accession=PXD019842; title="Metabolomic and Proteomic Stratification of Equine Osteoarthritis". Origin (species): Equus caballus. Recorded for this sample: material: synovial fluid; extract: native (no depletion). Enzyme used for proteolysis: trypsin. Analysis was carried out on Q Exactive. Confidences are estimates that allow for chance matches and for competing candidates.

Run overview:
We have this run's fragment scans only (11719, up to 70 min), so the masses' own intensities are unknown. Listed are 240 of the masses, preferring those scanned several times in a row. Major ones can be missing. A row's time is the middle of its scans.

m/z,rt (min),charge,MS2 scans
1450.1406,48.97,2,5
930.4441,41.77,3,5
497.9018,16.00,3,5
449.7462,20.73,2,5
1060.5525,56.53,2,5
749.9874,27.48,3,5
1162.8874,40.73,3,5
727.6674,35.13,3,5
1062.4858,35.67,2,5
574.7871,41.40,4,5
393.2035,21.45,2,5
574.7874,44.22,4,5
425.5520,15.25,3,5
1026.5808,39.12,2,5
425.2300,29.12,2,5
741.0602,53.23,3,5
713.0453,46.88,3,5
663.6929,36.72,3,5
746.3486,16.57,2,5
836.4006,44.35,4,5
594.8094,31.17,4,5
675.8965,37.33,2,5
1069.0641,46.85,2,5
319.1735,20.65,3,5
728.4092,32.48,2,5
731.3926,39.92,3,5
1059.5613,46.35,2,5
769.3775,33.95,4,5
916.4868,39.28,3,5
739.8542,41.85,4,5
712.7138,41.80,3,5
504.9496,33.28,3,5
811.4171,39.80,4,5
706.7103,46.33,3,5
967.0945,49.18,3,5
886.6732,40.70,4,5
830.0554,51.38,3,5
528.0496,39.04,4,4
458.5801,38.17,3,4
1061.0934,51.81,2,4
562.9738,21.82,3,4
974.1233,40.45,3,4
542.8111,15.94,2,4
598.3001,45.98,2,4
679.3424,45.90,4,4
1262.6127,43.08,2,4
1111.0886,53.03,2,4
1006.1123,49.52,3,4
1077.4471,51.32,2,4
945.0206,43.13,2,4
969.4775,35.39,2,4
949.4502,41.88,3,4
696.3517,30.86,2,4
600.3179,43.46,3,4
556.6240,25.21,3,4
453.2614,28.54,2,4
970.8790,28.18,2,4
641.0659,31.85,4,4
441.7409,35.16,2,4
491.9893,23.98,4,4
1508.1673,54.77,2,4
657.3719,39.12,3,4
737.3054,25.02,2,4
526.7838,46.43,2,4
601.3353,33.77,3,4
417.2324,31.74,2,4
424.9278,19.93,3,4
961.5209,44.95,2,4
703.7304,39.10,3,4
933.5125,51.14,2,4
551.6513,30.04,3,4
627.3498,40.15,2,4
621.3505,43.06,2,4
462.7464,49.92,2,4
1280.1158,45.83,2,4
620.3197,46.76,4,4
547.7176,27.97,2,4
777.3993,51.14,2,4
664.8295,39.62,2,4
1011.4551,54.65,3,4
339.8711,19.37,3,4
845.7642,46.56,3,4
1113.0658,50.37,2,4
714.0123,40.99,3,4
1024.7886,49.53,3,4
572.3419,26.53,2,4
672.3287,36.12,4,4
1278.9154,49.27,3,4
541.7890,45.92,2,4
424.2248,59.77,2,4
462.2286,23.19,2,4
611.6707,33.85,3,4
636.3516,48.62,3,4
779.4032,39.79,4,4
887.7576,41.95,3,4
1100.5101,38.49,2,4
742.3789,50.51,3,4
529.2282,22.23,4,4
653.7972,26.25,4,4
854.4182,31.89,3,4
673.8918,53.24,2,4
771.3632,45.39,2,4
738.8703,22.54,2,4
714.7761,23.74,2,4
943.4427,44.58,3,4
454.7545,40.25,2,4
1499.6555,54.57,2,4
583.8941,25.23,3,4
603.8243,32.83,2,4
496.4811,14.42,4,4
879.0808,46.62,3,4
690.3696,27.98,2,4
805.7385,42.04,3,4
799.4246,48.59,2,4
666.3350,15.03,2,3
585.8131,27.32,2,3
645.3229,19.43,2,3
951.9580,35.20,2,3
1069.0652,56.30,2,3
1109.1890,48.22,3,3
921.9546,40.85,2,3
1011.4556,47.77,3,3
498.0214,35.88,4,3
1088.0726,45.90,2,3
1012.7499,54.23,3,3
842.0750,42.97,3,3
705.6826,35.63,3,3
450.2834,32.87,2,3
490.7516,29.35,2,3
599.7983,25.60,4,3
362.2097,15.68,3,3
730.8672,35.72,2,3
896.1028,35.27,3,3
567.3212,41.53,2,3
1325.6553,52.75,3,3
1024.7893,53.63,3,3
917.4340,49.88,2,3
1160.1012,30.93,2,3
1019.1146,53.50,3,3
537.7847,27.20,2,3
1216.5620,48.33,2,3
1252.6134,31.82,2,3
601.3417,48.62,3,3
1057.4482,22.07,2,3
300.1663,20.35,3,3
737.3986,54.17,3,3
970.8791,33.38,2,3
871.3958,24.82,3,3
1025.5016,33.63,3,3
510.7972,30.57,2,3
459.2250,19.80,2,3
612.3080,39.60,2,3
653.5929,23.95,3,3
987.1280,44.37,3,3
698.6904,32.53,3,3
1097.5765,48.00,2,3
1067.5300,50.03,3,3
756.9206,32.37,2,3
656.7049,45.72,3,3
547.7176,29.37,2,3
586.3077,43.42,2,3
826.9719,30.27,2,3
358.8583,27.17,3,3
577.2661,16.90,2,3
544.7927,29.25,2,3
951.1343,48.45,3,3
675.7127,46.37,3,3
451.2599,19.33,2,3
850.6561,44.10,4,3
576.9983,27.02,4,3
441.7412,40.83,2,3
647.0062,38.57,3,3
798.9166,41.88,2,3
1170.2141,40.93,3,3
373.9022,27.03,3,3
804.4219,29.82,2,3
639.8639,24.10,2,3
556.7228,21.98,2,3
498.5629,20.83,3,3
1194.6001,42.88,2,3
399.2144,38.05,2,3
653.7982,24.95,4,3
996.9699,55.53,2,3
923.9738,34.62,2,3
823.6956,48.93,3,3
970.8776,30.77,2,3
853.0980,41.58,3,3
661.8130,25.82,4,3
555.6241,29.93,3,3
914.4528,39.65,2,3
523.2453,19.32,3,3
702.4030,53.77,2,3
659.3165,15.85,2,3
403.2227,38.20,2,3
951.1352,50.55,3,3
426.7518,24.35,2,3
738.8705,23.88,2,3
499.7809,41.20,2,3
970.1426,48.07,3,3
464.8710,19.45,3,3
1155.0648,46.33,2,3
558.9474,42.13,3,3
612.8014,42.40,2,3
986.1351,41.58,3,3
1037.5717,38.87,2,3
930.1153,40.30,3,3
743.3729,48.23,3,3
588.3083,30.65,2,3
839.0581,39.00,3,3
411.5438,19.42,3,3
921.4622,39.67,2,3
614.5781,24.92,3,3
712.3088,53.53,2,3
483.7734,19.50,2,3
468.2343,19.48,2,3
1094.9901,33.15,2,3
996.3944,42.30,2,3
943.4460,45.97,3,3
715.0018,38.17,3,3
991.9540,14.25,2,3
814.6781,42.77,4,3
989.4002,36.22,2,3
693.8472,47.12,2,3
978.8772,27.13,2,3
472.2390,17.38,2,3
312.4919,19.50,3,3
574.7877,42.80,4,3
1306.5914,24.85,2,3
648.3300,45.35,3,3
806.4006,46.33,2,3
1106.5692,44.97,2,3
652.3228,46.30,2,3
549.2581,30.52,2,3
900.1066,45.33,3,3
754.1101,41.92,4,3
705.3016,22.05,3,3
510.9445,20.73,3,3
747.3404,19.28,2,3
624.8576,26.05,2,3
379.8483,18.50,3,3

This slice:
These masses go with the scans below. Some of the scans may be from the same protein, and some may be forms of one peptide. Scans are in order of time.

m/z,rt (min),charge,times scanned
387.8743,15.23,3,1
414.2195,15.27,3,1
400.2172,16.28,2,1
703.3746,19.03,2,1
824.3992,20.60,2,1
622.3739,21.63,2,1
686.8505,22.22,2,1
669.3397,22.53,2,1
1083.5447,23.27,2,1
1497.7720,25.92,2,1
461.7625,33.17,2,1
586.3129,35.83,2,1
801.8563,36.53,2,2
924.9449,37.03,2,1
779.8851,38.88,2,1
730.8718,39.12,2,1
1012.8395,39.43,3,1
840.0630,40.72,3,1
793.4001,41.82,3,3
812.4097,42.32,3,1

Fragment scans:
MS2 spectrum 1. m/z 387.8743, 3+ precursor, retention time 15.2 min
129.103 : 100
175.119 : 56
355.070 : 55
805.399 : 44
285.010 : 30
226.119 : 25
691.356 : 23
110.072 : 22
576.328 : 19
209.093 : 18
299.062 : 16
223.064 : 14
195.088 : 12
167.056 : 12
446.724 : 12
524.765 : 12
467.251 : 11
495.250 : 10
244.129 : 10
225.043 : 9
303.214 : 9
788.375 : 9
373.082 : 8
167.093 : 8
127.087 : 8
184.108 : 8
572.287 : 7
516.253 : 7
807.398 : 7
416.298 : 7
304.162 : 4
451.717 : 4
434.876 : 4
Fragment annotation:
mz,ion
175.119,y1 +R
303.214,y2 +K
416.298,y3 +L
576.328,y4 +C[Carbamidomethyl]
691.356,y5 +D
805.399,y6 +N
467.251,y7++ +K
524.765,y8++ +D
788.375,y6-NH3
516.253,y8-NH3++
Interpretation: IDKNDC[Carbamidomethyl]LKR (prob. 0.99)
Source protein: Complement component C9 (C9, P48770)

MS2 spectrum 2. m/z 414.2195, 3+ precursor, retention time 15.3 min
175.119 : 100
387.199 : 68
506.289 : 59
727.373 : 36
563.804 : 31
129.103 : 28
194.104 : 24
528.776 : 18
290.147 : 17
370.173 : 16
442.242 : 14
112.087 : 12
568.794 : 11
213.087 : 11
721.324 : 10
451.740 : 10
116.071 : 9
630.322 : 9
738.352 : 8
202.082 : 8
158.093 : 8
Fragment annotation:
mz,ion
175.119,y1 +R
290.147,y2 +D
387.199,y3 +P
194.104,y3++
630.322,y6 +SGV
727.373,y7 +P
442.242,y8++ +R
506.289,y9++ +K
158.093,y1-NH3
370.173,y3-NH3
738.352,b7-NH3
202.082,a2
213.087,internal-PD
112.087,imm(R-NH3)
Interpretation: DNKRPSGVPDR (prob. 0.98)
Source protein: a variant or close relative of Immmunoglobulin lambda light chain variable region (IGL, A0A0A1E981)

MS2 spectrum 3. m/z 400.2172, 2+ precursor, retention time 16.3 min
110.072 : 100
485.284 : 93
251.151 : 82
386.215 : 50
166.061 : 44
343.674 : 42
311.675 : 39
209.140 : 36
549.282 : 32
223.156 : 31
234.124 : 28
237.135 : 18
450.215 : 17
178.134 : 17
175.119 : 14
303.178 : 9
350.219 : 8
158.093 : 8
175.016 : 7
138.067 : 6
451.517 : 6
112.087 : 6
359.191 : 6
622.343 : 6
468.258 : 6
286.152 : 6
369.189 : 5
Fragment annotation:
mz,ion
175.119,y1 +R
303.178,y3 +AG
450.215,y4 +M[Oxidation]
549.282,y5 +V
343.674,y6++ +H
251.151,b2 +LH
350.219,b3 +V
158.093,y1-NH3
286.152,y3-NH3
386.215,y4-CH4SO
485.284,y5-CH4SO
622.343,y6-CH4SO
311.675,y6-CH4SO++
223.156,a2
209.140,internal-HV-CO
237.135,internal-HV
110.072,imm(H)
112.087,imm(R-NH3)
Interpretation: LHVM[Oxidation]AGR (prob. 0.99)
Source protein: Hemopexin (HPX, F6X1I8)

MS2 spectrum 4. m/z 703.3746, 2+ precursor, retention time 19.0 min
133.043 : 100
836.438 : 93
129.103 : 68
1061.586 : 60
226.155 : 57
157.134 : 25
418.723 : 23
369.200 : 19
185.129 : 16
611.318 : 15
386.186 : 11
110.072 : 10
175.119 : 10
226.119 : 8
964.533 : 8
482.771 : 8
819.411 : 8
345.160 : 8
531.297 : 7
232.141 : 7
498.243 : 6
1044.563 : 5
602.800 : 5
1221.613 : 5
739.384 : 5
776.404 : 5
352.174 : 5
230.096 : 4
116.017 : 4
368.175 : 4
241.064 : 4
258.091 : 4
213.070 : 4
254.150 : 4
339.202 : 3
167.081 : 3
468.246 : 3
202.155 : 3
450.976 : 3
Fragment annotation:
mz,ion
175.119,y1 +R
232.141,y2 +G
369.200,y3 +H
498.243,y4 +E
739.384,y6 +QI
836.438,y7 +P
418.723,y7++
964.533,y8 +K
482.771,y8++
1061.586,y9 +P
531.297,y9++
1221.613,y10 +C[Carbamidomethyl]
185.129,b2 +AL
345.160,b3 +C[Carbamidomethyl]
352.174,y3-NH3
819.411,y7-NH3
1044.563,y9-NH3
602.800,y10-NH3++
157.134,a2
226.119,internal-PQ
226.155,internal-PK
230.096,internal-C[Carbamidomethyl]P-CO
258.091,internal-C[Carbamidomethyl]P
339.202,internal-PQI
386.186,internal-C[Carbamidomethyl]PK
468.246,internal-PQIE
110.072,imm(H)
133.043,imm(C(cam))
Interpretation: ALC[Carbamidomethyl]PKPQIEHGR (prob. 0.99)
Source protein: Complement component 4 binding protein alpha (C4BPA, A0A3Q2HVB6)

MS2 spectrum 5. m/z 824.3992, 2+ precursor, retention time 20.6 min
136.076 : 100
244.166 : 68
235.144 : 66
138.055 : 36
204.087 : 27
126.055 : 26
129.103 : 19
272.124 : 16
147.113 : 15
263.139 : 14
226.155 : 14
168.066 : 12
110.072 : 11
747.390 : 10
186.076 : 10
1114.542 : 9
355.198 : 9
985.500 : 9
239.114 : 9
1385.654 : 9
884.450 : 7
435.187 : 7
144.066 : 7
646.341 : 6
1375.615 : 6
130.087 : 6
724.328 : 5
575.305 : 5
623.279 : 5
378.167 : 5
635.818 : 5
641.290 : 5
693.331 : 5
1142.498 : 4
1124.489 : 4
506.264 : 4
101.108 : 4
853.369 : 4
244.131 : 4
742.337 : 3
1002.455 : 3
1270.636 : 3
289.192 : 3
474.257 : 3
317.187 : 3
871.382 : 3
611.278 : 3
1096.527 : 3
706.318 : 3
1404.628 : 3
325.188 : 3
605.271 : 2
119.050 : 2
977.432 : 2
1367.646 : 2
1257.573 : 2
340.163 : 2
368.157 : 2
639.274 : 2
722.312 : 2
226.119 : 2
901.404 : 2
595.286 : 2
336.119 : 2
Fragment annotation:
mz,ion
147.113,y1 +K
244.166,y2 +P
474.257,y4 +TE
575.305,y5 +T
646.341,y6 +A
747.390,y7 +T
884.450,y8 +H
985.500,y9 +T
1114.542,y10 +E
1270.636,y12 +GV
635.818,y12++
1385.654,y13 +D
693.331,y13++
263.139,b2 +YV
378.167,b3 +D
435.187,b4 +G
901.404,b8
1002.455,b9 +T
1404.628,b13
129.103,y1-H2O
130.087,y1-NH3
226.155,y2-H2O
355.198,y3-H2O
1096.527,y10-H2O
1367.646,y13-H2O
1257.573,b12-H2O
742.337,b14-H2O++
235.144,a2
239.114,internal-TH
272.124,internal-VDG
340.163,internal-THT
368.157,internal-ETH
101.108,imm(K)
110.072,imm(H)
136.076,imm(Y)
Interpretation: YVDGVETHTATTEPK (prob. 0.99)
Source protein: Immunoglobulin heavy constant mu (IGHM, A0A5F5PLA4)

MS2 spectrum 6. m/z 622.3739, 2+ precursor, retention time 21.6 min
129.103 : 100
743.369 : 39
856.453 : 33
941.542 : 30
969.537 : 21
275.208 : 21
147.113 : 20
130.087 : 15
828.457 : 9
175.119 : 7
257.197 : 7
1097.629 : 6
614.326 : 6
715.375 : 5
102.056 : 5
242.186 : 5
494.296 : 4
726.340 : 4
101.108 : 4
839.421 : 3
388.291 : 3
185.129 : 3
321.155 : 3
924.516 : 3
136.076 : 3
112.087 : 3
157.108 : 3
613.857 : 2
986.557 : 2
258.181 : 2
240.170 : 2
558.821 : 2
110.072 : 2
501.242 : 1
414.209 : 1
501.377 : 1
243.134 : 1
Fragment annotation:
mz,ion
147.113,y1 +K
275.208,y2 +K
388.291,y3 +I
501.377,y4 +L
414.209,b3 +RQE
501.242,b4 +S
614.326,b5 +L
743.369,b6 +E
856.453,b7 +L
969.537,b8 +I
1097.629,b9 +K
129.103,y1-H2O
130.087,y1-NH3
257.197,y2-H2O
258.181,y2-NH3
726.340,b6-NH3
839.421,b7-NH3
715.375,a6
828.457,a7
941.542,a8
613.857,precursor-NH3++
242.186,internal-IK
243.134,internal-LE
101.108,imm(K)
102.056,imm(E)
112.087,imm(R-NH3)
Interpretation: RQESLELIKK (prob. 0.99)
Source protein: Complement C3 (C3, A0A9L0RG95)

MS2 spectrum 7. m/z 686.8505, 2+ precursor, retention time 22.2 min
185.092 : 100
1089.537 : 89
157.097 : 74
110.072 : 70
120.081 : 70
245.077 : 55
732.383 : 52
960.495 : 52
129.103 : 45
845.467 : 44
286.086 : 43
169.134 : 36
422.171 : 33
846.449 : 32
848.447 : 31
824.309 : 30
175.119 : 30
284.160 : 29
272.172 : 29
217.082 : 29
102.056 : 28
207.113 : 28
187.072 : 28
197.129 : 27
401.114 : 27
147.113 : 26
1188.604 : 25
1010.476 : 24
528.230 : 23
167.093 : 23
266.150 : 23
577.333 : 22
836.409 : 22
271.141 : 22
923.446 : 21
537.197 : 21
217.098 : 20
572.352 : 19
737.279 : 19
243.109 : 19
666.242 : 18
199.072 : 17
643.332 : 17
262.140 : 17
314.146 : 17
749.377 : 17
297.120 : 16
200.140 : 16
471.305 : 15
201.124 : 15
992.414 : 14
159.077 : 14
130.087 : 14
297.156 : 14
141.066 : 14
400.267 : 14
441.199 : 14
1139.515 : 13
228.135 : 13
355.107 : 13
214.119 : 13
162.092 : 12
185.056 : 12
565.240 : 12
Fragment annotation:
mz,ion
175.119,y1 +R
272.172,y2 +P
400.267,y3 +K
471.305,y4 +A
572.352,y5 +T
732.383,y6 +C[Carbamidomethyl]
845.467,y7 +I
960.495,y8 +D
1089.537,y9 +E
1188.604,y10 +V
643.332,y11++ +P
185.092,b2 +SP
284.160,b3 +V
528.230,b5 +ED
266.150,b3-H2O
157.097,a2
441.199,internal-PVED
102.056,imm(E)
Interpretation: SPVEDIC[Carbamidomethyl]TAKPR (prob. 0.99)
Source protein: Antithrombin-III (SERPINC1, A0A9L0S3J2)

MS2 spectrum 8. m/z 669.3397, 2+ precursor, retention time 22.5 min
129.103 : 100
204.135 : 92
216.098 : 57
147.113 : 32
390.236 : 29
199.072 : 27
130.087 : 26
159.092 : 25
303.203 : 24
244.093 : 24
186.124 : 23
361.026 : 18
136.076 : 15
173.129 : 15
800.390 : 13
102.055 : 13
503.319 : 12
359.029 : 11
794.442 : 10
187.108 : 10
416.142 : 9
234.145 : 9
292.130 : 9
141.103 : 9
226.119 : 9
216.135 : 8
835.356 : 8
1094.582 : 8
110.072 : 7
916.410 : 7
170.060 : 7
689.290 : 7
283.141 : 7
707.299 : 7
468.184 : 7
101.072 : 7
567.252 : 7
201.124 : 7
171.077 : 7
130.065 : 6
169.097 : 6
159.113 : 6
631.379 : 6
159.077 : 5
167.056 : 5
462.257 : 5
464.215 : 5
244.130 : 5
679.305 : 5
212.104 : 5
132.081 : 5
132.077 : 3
Fragment annotation:
mz,ion
147.113,y1 +K
204.135,y2 +G
303.203,y3 +V
390.236,y4 +S
503.319,y5 +L
631.379,y6 +Q
794.442,y7 +Y
1094.582,y10 +GDK
244.093,b2 +[Carbamidomethyl]-GE
416.142,b4 +GD
707.299,b6 +KY
835.356,b7 +Q
129.103,y1-H2O
130.087,y1-NH3
186.124,y2-H2O
187.108,y2-NH3
689.290,b6-H2O
216.098,a2
679.305,a6
173.129,internal-LS-CO
201.124,internal-LS
216.135,internal-DK-CO
244.130,internal-DK
292.130,internal-YQ
464.215,internal-GDKY
101.072,imm(Q)
102.055,imm(E)
136.076,imm(Y)
Interpretation: [Carbamidomethyl]-GEGDKYQLSVGK (prob. 0.70)
Source protein: Fibrinogen beta chain (FGB, F6PH38), if the peptide is right

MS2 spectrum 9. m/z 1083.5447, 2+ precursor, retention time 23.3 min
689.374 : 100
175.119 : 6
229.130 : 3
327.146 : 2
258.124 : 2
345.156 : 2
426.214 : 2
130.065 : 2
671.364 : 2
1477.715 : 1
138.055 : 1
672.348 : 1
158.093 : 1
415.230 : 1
Fragment annotation:
mz,ion
175.119,y1 +R
689.374,y6
1477.715,b15
158.093,y1-NH3
672.348,y6-NH3
345.156,internal-C[Carbamidomethyl]AL
Interpretation: PPGSGWPRLAPGSGC[Carbamidomethyl]ALC[Carbamidomethyl]AVR (prob. 0.25)
Source protein: Vitamin K-dependent protein S (PROS1, A0A3Q2HAN3), if the peptide is right

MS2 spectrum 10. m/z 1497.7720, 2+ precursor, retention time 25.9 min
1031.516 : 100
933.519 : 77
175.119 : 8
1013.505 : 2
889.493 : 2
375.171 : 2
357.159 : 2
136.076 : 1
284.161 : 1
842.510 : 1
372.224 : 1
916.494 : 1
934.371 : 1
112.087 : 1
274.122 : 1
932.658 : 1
Fragment annotation: none
Interpretation: not identified

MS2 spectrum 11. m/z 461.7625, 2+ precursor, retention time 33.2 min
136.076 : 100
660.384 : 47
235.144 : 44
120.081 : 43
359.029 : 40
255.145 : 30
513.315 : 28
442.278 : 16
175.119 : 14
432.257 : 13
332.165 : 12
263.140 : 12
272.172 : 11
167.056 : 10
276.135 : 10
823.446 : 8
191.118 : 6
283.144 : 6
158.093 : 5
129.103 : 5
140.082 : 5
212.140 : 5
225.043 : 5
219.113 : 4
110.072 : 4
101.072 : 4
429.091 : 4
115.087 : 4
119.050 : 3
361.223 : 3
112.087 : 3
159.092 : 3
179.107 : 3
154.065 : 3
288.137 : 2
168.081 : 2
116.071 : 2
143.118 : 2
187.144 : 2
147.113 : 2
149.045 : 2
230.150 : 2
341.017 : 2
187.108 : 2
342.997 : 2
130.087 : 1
Fragment annotation:
mz,ion
175.119,y1 +R
272.172,y2 +P
442.278,y4 +GL
513.315,y5 +A
660.384,y6 +F
823.446,y7 +Y
263.140,b2 +VY
158.093,y1-NH3
255.145,y2-NH3
235.144,a2
191.118,internal-FA-CO
219.113,internal-FA
276.135,internal-FAG
112.087,imm(R-NH3)
120.081,imm(F)
136.076,imm(Y)
Interpretation: VYFAGLPR (prob. 0.99)
Source protein: Vitamin K-dependent protein S (PROS1, A0A3Q2HAN3)

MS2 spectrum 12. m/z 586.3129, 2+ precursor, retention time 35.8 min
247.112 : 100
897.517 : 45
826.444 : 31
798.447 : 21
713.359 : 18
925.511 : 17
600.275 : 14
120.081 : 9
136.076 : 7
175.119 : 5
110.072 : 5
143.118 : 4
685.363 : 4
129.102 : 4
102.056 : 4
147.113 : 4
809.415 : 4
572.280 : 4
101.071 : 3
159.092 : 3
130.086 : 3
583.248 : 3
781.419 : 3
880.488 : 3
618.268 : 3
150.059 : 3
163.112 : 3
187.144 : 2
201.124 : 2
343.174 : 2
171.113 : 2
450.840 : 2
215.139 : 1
Fragment annotation:
mz,ion
150.059,y1 +M
247.112,y2 +P
343.174,b3 +RGE
600.275,b5 +QE
713.359,b6 +L
826.444,b7 +L
925.511,b8 +V
583.248,b5-NH3
809.415,b7-NH3
572.280,a5
685.363,a6
798.447,a7
897.517,a8
101.071,imm(Q)
102.056,imm(E)
Interpretation: RGEQELLVPM (prob. 0.99)
Source protein: Alpha-1-B glycoprotein (A1BG, F6VJR6)

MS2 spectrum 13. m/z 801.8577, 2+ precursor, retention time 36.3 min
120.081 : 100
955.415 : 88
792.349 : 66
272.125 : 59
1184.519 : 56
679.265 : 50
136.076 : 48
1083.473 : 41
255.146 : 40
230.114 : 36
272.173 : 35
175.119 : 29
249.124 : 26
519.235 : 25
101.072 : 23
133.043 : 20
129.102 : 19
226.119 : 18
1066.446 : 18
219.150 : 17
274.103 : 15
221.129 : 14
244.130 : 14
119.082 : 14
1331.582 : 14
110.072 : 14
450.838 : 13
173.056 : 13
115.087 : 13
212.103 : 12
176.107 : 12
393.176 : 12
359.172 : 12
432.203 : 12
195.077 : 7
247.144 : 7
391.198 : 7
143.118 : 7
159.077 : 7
Fragment annotation:
mz,ion
175.119,y1 +R
272.173,y2 +P
432.203,y3 +C[Carbamidomethyl]
519.235,y4 +S
679.265,y5 +C[Carbamidomethyl]
792.349,y6 +I
955.415,y7 +Y
1083.473,y8 +Q
1184.519,y9 +T
1331.582,y10 +F
173.056,b2 +GD
272.125,b3 +V
255.146,y2-NH3
244.130,a3
212.103,internal-TQ-H2O
219.150,internal-VF-CO
221.129,internal-FT-CO
230.114,internal-TQ
247.144,internal-VF
249.124,internal-FT
393.176,internal-TQY
101.072,imm(Q)
120.081,imm(F)
133.043,imm(C(cam))
136.076,imm(Y)
Interpretation: GDVFTQYIC[Carbamidomethyl]SC[Carbamidomethyl]PR (prob. 0.99)
Source protein: Milk fat globule EGF and factor V/VIII domain containing (MFGE8, F7B0S3)

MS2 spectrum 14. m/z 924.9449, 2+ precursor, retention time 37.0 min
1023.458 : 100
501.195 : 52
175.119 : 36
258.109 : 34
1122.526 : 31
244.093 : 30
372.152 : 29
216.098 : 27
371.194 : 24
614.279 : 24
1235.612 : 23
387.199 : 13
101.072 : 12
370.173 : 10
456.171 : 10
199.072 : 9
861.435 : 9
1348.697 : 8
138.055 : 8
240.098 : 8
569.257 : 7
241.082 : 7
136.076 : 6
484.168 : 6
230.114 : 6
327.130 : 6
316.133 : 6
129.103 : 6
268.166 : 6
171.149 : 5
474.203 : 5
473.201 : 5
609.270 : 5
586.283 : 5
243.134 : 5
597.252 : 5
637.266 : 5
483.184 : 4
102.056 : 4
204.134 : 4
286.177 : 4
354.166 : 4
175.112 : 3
Fragment annotation:
mz,ion
175.119,y1 +R
387.199,y3 +PD
1023.458,y9
1122.526,y10 +V
1235.612,y11 +L
1348.697,y12 +L
244.093,b2 +[Carbamidomethyl]-GE
372.152,b3 +Q
501.195,b4 +E
614.279,b5 +L
370.173,y3-NH3
483.184,b4-H2O
484.168,b4-NH3
597.252,b5-NH3
216.098,a2
473.201,a4
586.283,a5
230.114,internal-EQ-CO
240.098,internal-EQ-H2O
243.134,internal-EL
258.109,internal-EQ
316.133,internal-PMS
371.194,internal-QEL
474.203,internal-PMSSA
637.266,internal-PMSSAY
101.072,imm(Q)
102.056,imm(E)
136.076,imm(Y)
Interpretation: [Carbamidomethyl]-GEQELLVPMSSAYPDR (prob. 0.55) or GE[Carbamidomethyl]QELLVPMSSAYPDR (prob. 0.15)
The doubt is over which residue is modified.
Source protein: Alpha-1-B glycoprotein (A1BG, F6VJR6), if the peptide is right

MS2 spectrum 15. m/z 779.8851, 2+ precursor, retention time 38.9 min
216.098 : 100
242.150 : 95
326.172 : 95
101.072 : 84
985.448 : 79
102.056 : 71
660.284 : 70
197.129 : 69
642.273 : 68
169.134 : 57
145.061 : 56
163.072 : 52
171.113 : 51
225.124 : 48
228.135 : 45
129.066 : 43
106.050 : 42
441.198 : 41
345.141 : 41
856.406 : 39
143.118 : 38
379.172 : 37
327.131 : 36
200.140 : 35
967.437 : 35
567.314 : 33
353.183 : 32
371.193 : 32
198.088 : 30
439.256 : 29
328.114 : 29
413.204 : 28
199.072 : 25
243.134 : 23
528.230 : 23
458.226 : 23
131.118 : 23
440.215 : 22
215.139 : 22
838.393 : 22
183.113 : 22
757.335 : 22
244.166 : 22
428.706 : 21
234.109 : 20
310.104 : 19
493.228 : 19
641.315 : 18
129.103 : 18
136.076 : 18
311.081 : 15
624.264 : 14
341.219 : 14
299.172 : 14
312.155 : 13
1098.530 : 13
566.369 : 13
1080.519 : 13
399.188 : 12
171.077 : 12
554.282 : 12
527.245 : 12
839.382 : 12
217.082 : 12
Fragment annotation:
mz,ion
106.050,y1 +S
163.072,y2 +G
234.109,y3 +A
216.098,b2 +QS
345.141,b3 +E
458.226,b4 +L
660.284,b6 +SD
757.335,b7 +P
856.406,b8 +V
985.448,b9 +E
1098.530,b10 +L
145.061,y2-H2O
198.088,b2-H2O
199.072,b2-NH3
327.131,b3-H2O
328.114,b3-NH3
440.215,b4-H2O
441.198,b4-NH3
527.245,b5-H2O
528.230,b5-NH3
642.273,b6-H2O
838.393,b8-H2O
839.382,b8-NH3
967.437,b9-H2O
1080.519,b10-H2O
101.072,a1
129.066,internal-AG
143.118,internal-VA-CO
169.134,internal-PV-CO
171.113,internal-VA
197.129,internal-PV
200.140,internal-QV-CO
215.139,internal-EL-CO
217.082,internal-SE
225.124,internal-EL-H2O
228.135,internal-QV
242.150,internal-LQ
243.134,internal-EL
299.172,internal-QVA
312.155,internal-DPV
326.172,internal-PVE
341.219,internal-LQV
353.183,internal-ELQ-H2O
371.193,internal-ELQ
399.188,internal-SDPV
413.204,internal-LSDP
439.256,internal-PVEL
567.314,internal-PVELQ
102.056,imm(E)
Interpretation: QSELSDPVELQVAGS (prob. 0.99)
Source protein: Alpha-1-B glycoprotein (A1BG, F6VJR6)

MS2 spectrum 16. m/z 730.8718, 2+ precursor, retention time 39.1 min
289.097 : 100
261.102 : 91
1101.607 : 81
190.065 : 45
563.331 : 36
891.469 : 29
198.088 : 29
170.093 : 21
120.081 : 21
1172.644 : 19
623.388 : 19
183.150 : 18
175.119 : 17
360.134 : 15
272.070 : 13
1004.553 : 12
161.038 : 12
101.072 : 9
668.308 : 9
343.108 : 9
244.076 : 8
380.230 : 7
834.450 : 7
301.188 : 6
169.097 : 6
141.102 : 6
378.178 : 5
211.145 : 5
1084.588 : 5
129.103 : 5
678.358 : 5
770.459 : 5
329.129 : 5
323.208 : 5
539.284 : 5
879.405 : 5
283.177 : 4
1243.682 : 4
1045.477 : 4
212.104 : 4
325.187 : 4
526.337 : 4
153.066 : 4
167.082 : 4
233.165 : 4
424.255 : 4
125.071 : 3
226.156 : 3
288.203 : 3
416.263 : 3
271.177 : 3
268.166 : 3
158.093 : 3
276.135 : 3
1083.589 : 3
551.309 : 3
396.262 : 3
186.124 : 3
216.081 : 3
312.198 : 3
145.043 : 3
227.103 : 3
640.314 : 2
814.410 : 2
Fragment annotation:
mz,ion
175.119,y1 +R
288.203,y2 +L
416.263,y3 +Q
563.331,y4 +F
678.358,y5 +D
834.450,y7 +GV
891.469,y8 +G
1004.553,y9 +L
1101.607,y10 +P
551.309,y10++
1172.644,y11 +A
1243.682,y12 +A
289.097,b2 +[Carbamidomethyl]-C[Carbamidomethyl]A
360.134,b3 +A
1045.477,b10
158.093,y1-NH3
271.177,y2-NH3
1083.589,y10-H2O
1084.588,y10-NH3
190.065,a1
261.102,a2
141.102,internal-AP-CO
169.097,internal-AP
183.150,internal-PL-CO
211.145,internal-PL
268.166,internal-PLG
276.135,internal-FQ
325.187,internal-PLGG
424.255,internal-PLGGV
539.284,internal-PLGGVD
101.072,imm(Q)
120.081,imm(F)
Interpretation: [Carbamidomethyl]-C[Carbamidomethyl]AAPLGGVDFQLR (prob. 0.70)
Source protein: Alpha-1-B glycoprotein (A1BG, F6VJR6), if the peptide is right

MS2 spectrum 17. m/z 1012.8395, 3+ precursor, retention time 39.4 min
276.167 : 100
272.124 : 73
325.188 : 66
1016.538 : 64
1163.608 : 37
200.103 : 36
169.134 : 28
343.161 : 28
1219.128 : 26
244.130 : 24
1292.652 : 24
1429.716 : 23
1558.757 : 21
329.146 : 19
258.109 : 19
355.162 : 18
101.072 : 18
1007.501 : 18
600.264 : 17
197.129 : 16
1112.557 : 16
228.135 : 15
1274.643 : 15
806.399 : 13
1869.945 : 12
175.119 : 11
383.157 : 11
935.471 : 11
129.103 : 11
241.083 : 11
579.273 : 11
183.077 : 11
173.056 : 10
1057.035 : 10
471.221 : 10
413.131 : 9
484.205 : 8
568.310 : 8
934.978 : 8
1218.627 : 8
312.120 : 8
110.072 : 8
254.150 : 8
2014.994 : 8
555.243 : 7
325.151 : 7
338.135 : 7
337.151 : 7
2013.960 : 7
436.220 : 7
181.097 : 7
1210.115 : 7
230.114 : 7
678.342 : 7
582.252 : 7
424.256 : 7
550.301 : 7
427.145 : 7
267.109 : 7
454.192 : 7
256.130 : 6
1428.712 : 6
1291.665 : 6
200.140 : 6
Fragment annotation:
mz,ion
175.119,y1 +R
276.167,y2 +T
579.273,y5 +TSD
678.342,y6 +V
806.399,y8 +GA
1016.538,y10 +PL
1163.608,y11 +F
1292.652,y12 +Q[Deamidated]
1429.716,y13 +H
1558.757,y14 +E
1869.945,y17 +PTI
935.471,y17++
1007.501,y19++ +GS
1057.035,y20++ +V
1219.128,y23++ +PVQ
173.056,b2 +DG
272.124,b3 +V
343.161,b4 +A
471.221,b5 +Q
600.264,b6 +E
1274.643,y12-H2O
1112.557,y21-NH3++
1210.115,y23-H2O++
325.151,b4-H2O
454.192,b5-NH3
582.252,b6-H2O
244.130,a3
169.134,internal-PV-CO
197.129,internal-PV
200.103,internal-AQ
200.140,internal-VQ-CO
228.135,internal-VQ
230.114,internal-QE-CO
258.109,internal-QE
267.109,internal-EH
325.188,internal-PVQ
329.146,internal-AQE
337.151,internal-QEP-H2O
355.162,internal-QEP
424.256,internal-PVQV
568.310,internal-PVQVGS
101.072,imm(Q)
110.072,imm(H)
Interpretation: DGVAQEPVQVGSPTIEHQ[Deamidated]FPLGAVTSDTR (prob. 0.95)
Source protein: Alpha-1-B glycoprotein (A1BG, F6VJR6)

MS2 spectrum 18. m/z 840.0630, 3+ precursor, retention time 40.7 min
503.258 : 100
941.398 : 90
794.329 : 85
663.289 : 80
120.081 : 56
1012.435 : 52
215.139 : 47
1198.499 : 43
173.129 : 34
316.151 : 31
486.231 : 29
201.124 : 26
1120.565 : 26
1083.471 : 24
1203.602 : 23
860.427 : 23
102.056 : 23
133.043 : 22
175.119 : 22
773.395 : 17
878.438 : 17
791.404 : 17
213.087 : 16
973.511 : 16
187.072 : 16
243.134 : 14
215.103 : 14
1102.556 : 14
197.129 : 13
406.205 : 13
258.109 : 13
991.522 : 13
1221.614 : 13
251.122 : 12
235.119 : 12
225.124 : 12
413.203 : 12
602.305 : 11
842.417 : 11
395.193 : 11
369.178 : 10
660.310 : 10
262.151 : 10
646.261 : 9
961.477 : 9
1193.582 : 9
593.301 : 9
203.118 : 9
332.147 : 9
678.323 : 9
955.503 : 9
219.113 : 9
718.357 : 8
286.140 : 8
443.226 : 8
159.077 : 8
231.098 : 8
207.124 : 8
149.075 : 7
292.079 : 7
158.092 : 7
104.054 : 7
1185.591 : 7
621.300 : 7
Fragment annotation:
mz,ion
175.119,y1 +R
262.151,y2 +S
406.205,y4 +GS
503.258,y5 +P
663.289,y6 +C[Carbamidomethyl]
332.147,y6++
794.329,y7 +M
941.398,y8 +F
1012.435,y9 +A
1083.471,y10 +A
1198.499,y11 +D
243.134,b2 +EL
621.300,b6
678.323,b7 +G
791.404,b8 +I
878.438,b9 +S
991.522,b10 +L
1120.565,b11 +E
1221.614,b12 +T
718.357,b14++ +VD
158.092,y1-NH3
486.231,y5-NH3
646.261,y6-NH3
225.124,b2-H2O
369.178,b4-H2O
660.310,b7-H2O
773.395,b8-H2O
860.427,b9-H2O
973.511,b10-H2O
1102.556,b11-H2O
1203.602,b12-H2O
602.305,b12-H2O++
102.056,a1
215.139,a2
593.301,a6
159.077,internal-DA-CO
173.129,internal-IS-CO
187.072,internal-DA
201.124,internal-IS
207.124,internal-PH-CO
213.087,internal-ET-H2O
215.103,internal-VD
219.113,internal-AF
231.098,internal-ET
235.119,internal-PH
258.109,internal-DAA
286.140,internal-VDA
292.079,internal-MC[Carbamidomethyl]
316.151,internal-TVD
104.054,imm(M)
120.081,imm(F)
133.043,imm(C(cam))
Interpretation: ELGSPHGISLETVDAAFMC[Carbamidomethyl]PGSSR (prob. 0.99)
Source protein: Hemopexin (HPX, F6X1I8)

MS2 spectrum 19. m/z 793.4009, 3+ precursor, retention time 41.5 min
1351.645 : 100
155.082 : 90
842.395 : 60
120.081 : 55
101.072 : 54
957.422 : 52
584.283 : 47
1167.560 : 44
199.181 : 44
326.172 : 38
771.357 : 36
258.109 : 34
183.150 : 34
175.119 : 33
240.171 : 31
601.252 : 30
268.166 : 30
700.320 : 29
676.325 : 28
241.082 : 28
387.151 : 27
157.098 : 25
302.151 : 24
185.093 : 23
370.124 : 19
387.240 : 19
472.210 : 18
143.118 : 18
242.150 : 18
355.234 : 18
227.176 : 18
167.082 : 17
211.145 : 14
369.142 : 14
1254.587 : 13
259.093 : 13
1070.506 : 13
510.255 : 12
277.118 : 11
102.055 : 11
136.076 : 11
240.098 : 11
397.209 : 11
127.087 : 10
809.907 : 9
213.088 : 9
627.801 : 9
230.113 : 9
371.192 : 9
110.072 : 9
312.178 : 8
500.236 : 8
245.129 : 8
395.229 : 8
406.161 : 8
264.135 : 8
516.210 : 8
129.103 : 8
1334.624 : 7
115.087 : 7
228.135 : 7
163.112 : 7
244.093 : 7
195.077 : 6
Fragment annotation:
mz,ion
175.119,y1 +R
312.178,y2 +H
472.210,y3 +C[Carbamidomethyl]
601.252,y4 +E
700.320,y5 +V
771.357,y6 +A
842.395,y7 +A
957.422,y8 +D
1070.506,y9 +L
1167.560,y10 +P
584.283,y10++
1254.587,y11 +S
627.801,y11++
1351.645,y12 +P
676.325,y12++
809.907,y15++ +PGI
227.176,b2 +LL
355.234,b3 +Q
1334.624,y12-NH3
199.181,a2
127.087,internal-PG-CO
155.082,internal-PG
157.098,internal-PS-CO
167.082,internal-PS-H2O
183.150,internal-IP-CO
185.093,internal-PS
211.145,internal-IP
230.113,internal-QE-CO
240.098,internal-QE-H2O
241.082,internal-EE-H2O
242.150,internal-LQ
245.129,internal-FP
258.109,internal-QE
259.093,internal-EE
268.166,internal-PGI
277.118,internal-EF
302.151,internal-FPG
326.172,internal-PLD
369.142,internal-QEE-H2O
371.192,internal-LQE
387.151,internal-QEE
395.229,internal-IPSP
397.209,internal-PLDA
406.161,internal-EEF
500.236,internal-LQEE
510.255,internal-PSPLD
101.072,imm(Q)
102.055,imm(E)
110.072,imm(H)
120.081,imm(F)
Interpretation: LLQEEFPGIPSPLDAAVEC[Carbamidomethyl]HR (prob. 0.99)
Source protein: Hemopexin (HPX, F6X1I8)

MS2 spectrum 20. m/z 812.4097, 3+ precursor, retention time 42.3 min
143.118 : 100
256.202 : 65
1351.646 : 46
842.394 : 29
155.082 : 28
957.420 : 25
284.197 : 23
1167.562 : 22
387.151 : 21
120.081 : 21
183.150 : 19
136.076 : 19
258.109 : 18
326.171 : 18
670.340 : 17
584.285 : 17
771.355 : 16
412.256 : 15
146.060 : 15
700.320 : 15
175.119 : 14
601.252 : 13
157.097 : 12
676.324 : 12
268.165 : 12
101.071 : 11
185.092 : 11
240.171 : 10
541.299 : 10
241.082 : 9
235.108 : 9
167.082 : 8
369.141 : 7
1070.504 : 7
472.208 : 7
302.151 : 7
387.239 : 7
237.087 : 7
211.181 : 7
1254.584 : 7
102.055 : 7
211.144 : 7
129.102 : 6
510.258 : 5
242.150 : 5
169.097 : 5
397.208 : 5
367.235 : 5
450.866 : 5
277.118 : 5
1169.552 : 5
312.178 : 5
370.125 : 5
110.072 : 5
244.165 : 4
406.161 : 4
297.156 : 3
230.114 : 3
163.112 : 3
Against scan 19, the neutral mass is about 57.03 Da heavier. Recurring here: scan 19's y7, y8, y9, y10, y10++, y11, y12 and y12++. Shifted by that mass: that scan's b2 to 284.197, b3 to 412.256.
Fragment annotation:
mz,ion
175.119,y1 +R
312.178,y2 +H
472.208,y3 +C[Carbamidomethyl]
601.252,y4 +E
700.320,y5 +V
771.355,y6 +A
842.394,y7 +A
957.420,y8 +D
1070.504,y9 +L
1167.562,y10 +P
584.285,y10++
1254.584,y11 +S
1351.646,y12 +P
676.324,y12++
284.197,b2 +[Carbamidomethyl]-LL
412.256,b3 +Q
541.299,b4 +E
670.340,b5 +E
143.118,a1
256.202,a2
155.082,internal-PG
157.097,internal-PS-CO
167.082,internal-PS-H2O
183.150,internal-IP-CO
185.092,internal-PS
211.144,internal-IP
230.114,internal-QE-CO
242.150,internal-LQ
258.109,internal-QE
268.165,internal-PGI
277.118,internal-EF
302.151,internal-FPG
326.171,internal-PLD
369.141,internal-QEE-H2O
387.151,internal-QEE
397.208,internal-PLDA
406.161,internal-EEF
510.258,internal-PSPLD
101.071,imm(Q)
102.055,imm(E)
110.072,imm(H)
120.081,imm(F)
Interpretation: [Carbamidomethyl]-LLQEEFPGIPSPLDAAVEC[Carbamidomethyl]HR (prob. 0.75)
Source protein: Hemopexin (HPX, F6X1I8), if the peptide is right

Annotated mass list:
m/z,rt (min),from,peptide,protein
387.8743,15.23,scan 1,IDKNDC[Carbamidomethyl]LKR,C9
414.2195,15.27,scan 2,DNKRPSGVPDR,a variant or close relative of IGL
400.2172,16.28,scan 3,LHVM[Oxidation]AGR,HPX
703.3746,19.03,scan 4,ALC[Carbamidomethyl]PKPQIEHGR,C4BPA
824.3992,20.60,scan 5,YVDGVETHTATTEPK,IGHM
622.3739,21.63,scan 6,RQESLELIKK,Complement C3 (A0A9L0RG95)
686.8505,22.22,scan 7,SPVEDIC[Carbamidomethyl]TAKPR,SERPINC1
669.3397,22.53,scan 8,[Carbamidomethyl]-GEGDKYQLSVGK (uncertain),"FGB, if the peptide is right"
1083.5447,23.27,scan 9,PPGSGWPRLAPGSGC[Carbamidomethyl]ALC[Carbamidomethyl]AVR (only a guess),"PROS1, if the peptide is right"
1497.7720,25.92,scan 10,unknown,-
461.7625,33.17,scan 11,VYFAGLPR,PROS1
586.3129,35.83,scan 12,RGEQELLVPM,A1BG
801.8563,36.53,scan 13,GDVFTQYIC[Carbamidomethyl]SC[Carbamidomethyl]PR,MFGE8
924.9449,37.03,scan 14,[Carbamidomethyl]-GEQELLVPMSSAYPDR (uncertain),"A1BG, if the peptide is right"
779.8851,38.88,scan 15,QSELSDPVELQVAGS,A1BG
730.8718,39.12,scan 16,[Carbamidomethyl]-C[Carbamidomethyl]AAPLGGVDFQLR (uncertain),"A1BG, if the peptide is right"
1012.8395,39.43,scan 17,DGVAQEPVQVGSPTIEHQ[Deamidated]FPLGAVTSDTR,A1BG
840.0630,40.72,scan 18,ELGSPHGISLETVDAAFMC[Carbamidomethyl]PGSSR,HPX
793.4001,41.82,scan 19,LLQEEFPGIPSPLDAAVEC[Carbamidomethyl]HR,HPX
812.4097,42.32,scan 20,[Carbamidomethyl]-LLQEEFPGIPSPLDAAVEC[Carbamidomethyl]HR (uncertain),"HPX, if the peptide is right"

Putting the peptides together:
- Scans 3, 18 and 19: 3 peptides of Hemopexin (HPX, F6X1I8). These scans cover residues 133-153 and 348-378 of its 462 residues. Scan 20 may belong here too.
- Scans 12, 15 and 17: 3 peptides of Alpha-1-B glycoprotein (A1BG, F6VJR6). These scans cover residues 63-91, 248-257 and 492-506 of its 506 residues. Scans 14 and 16 may belong here too.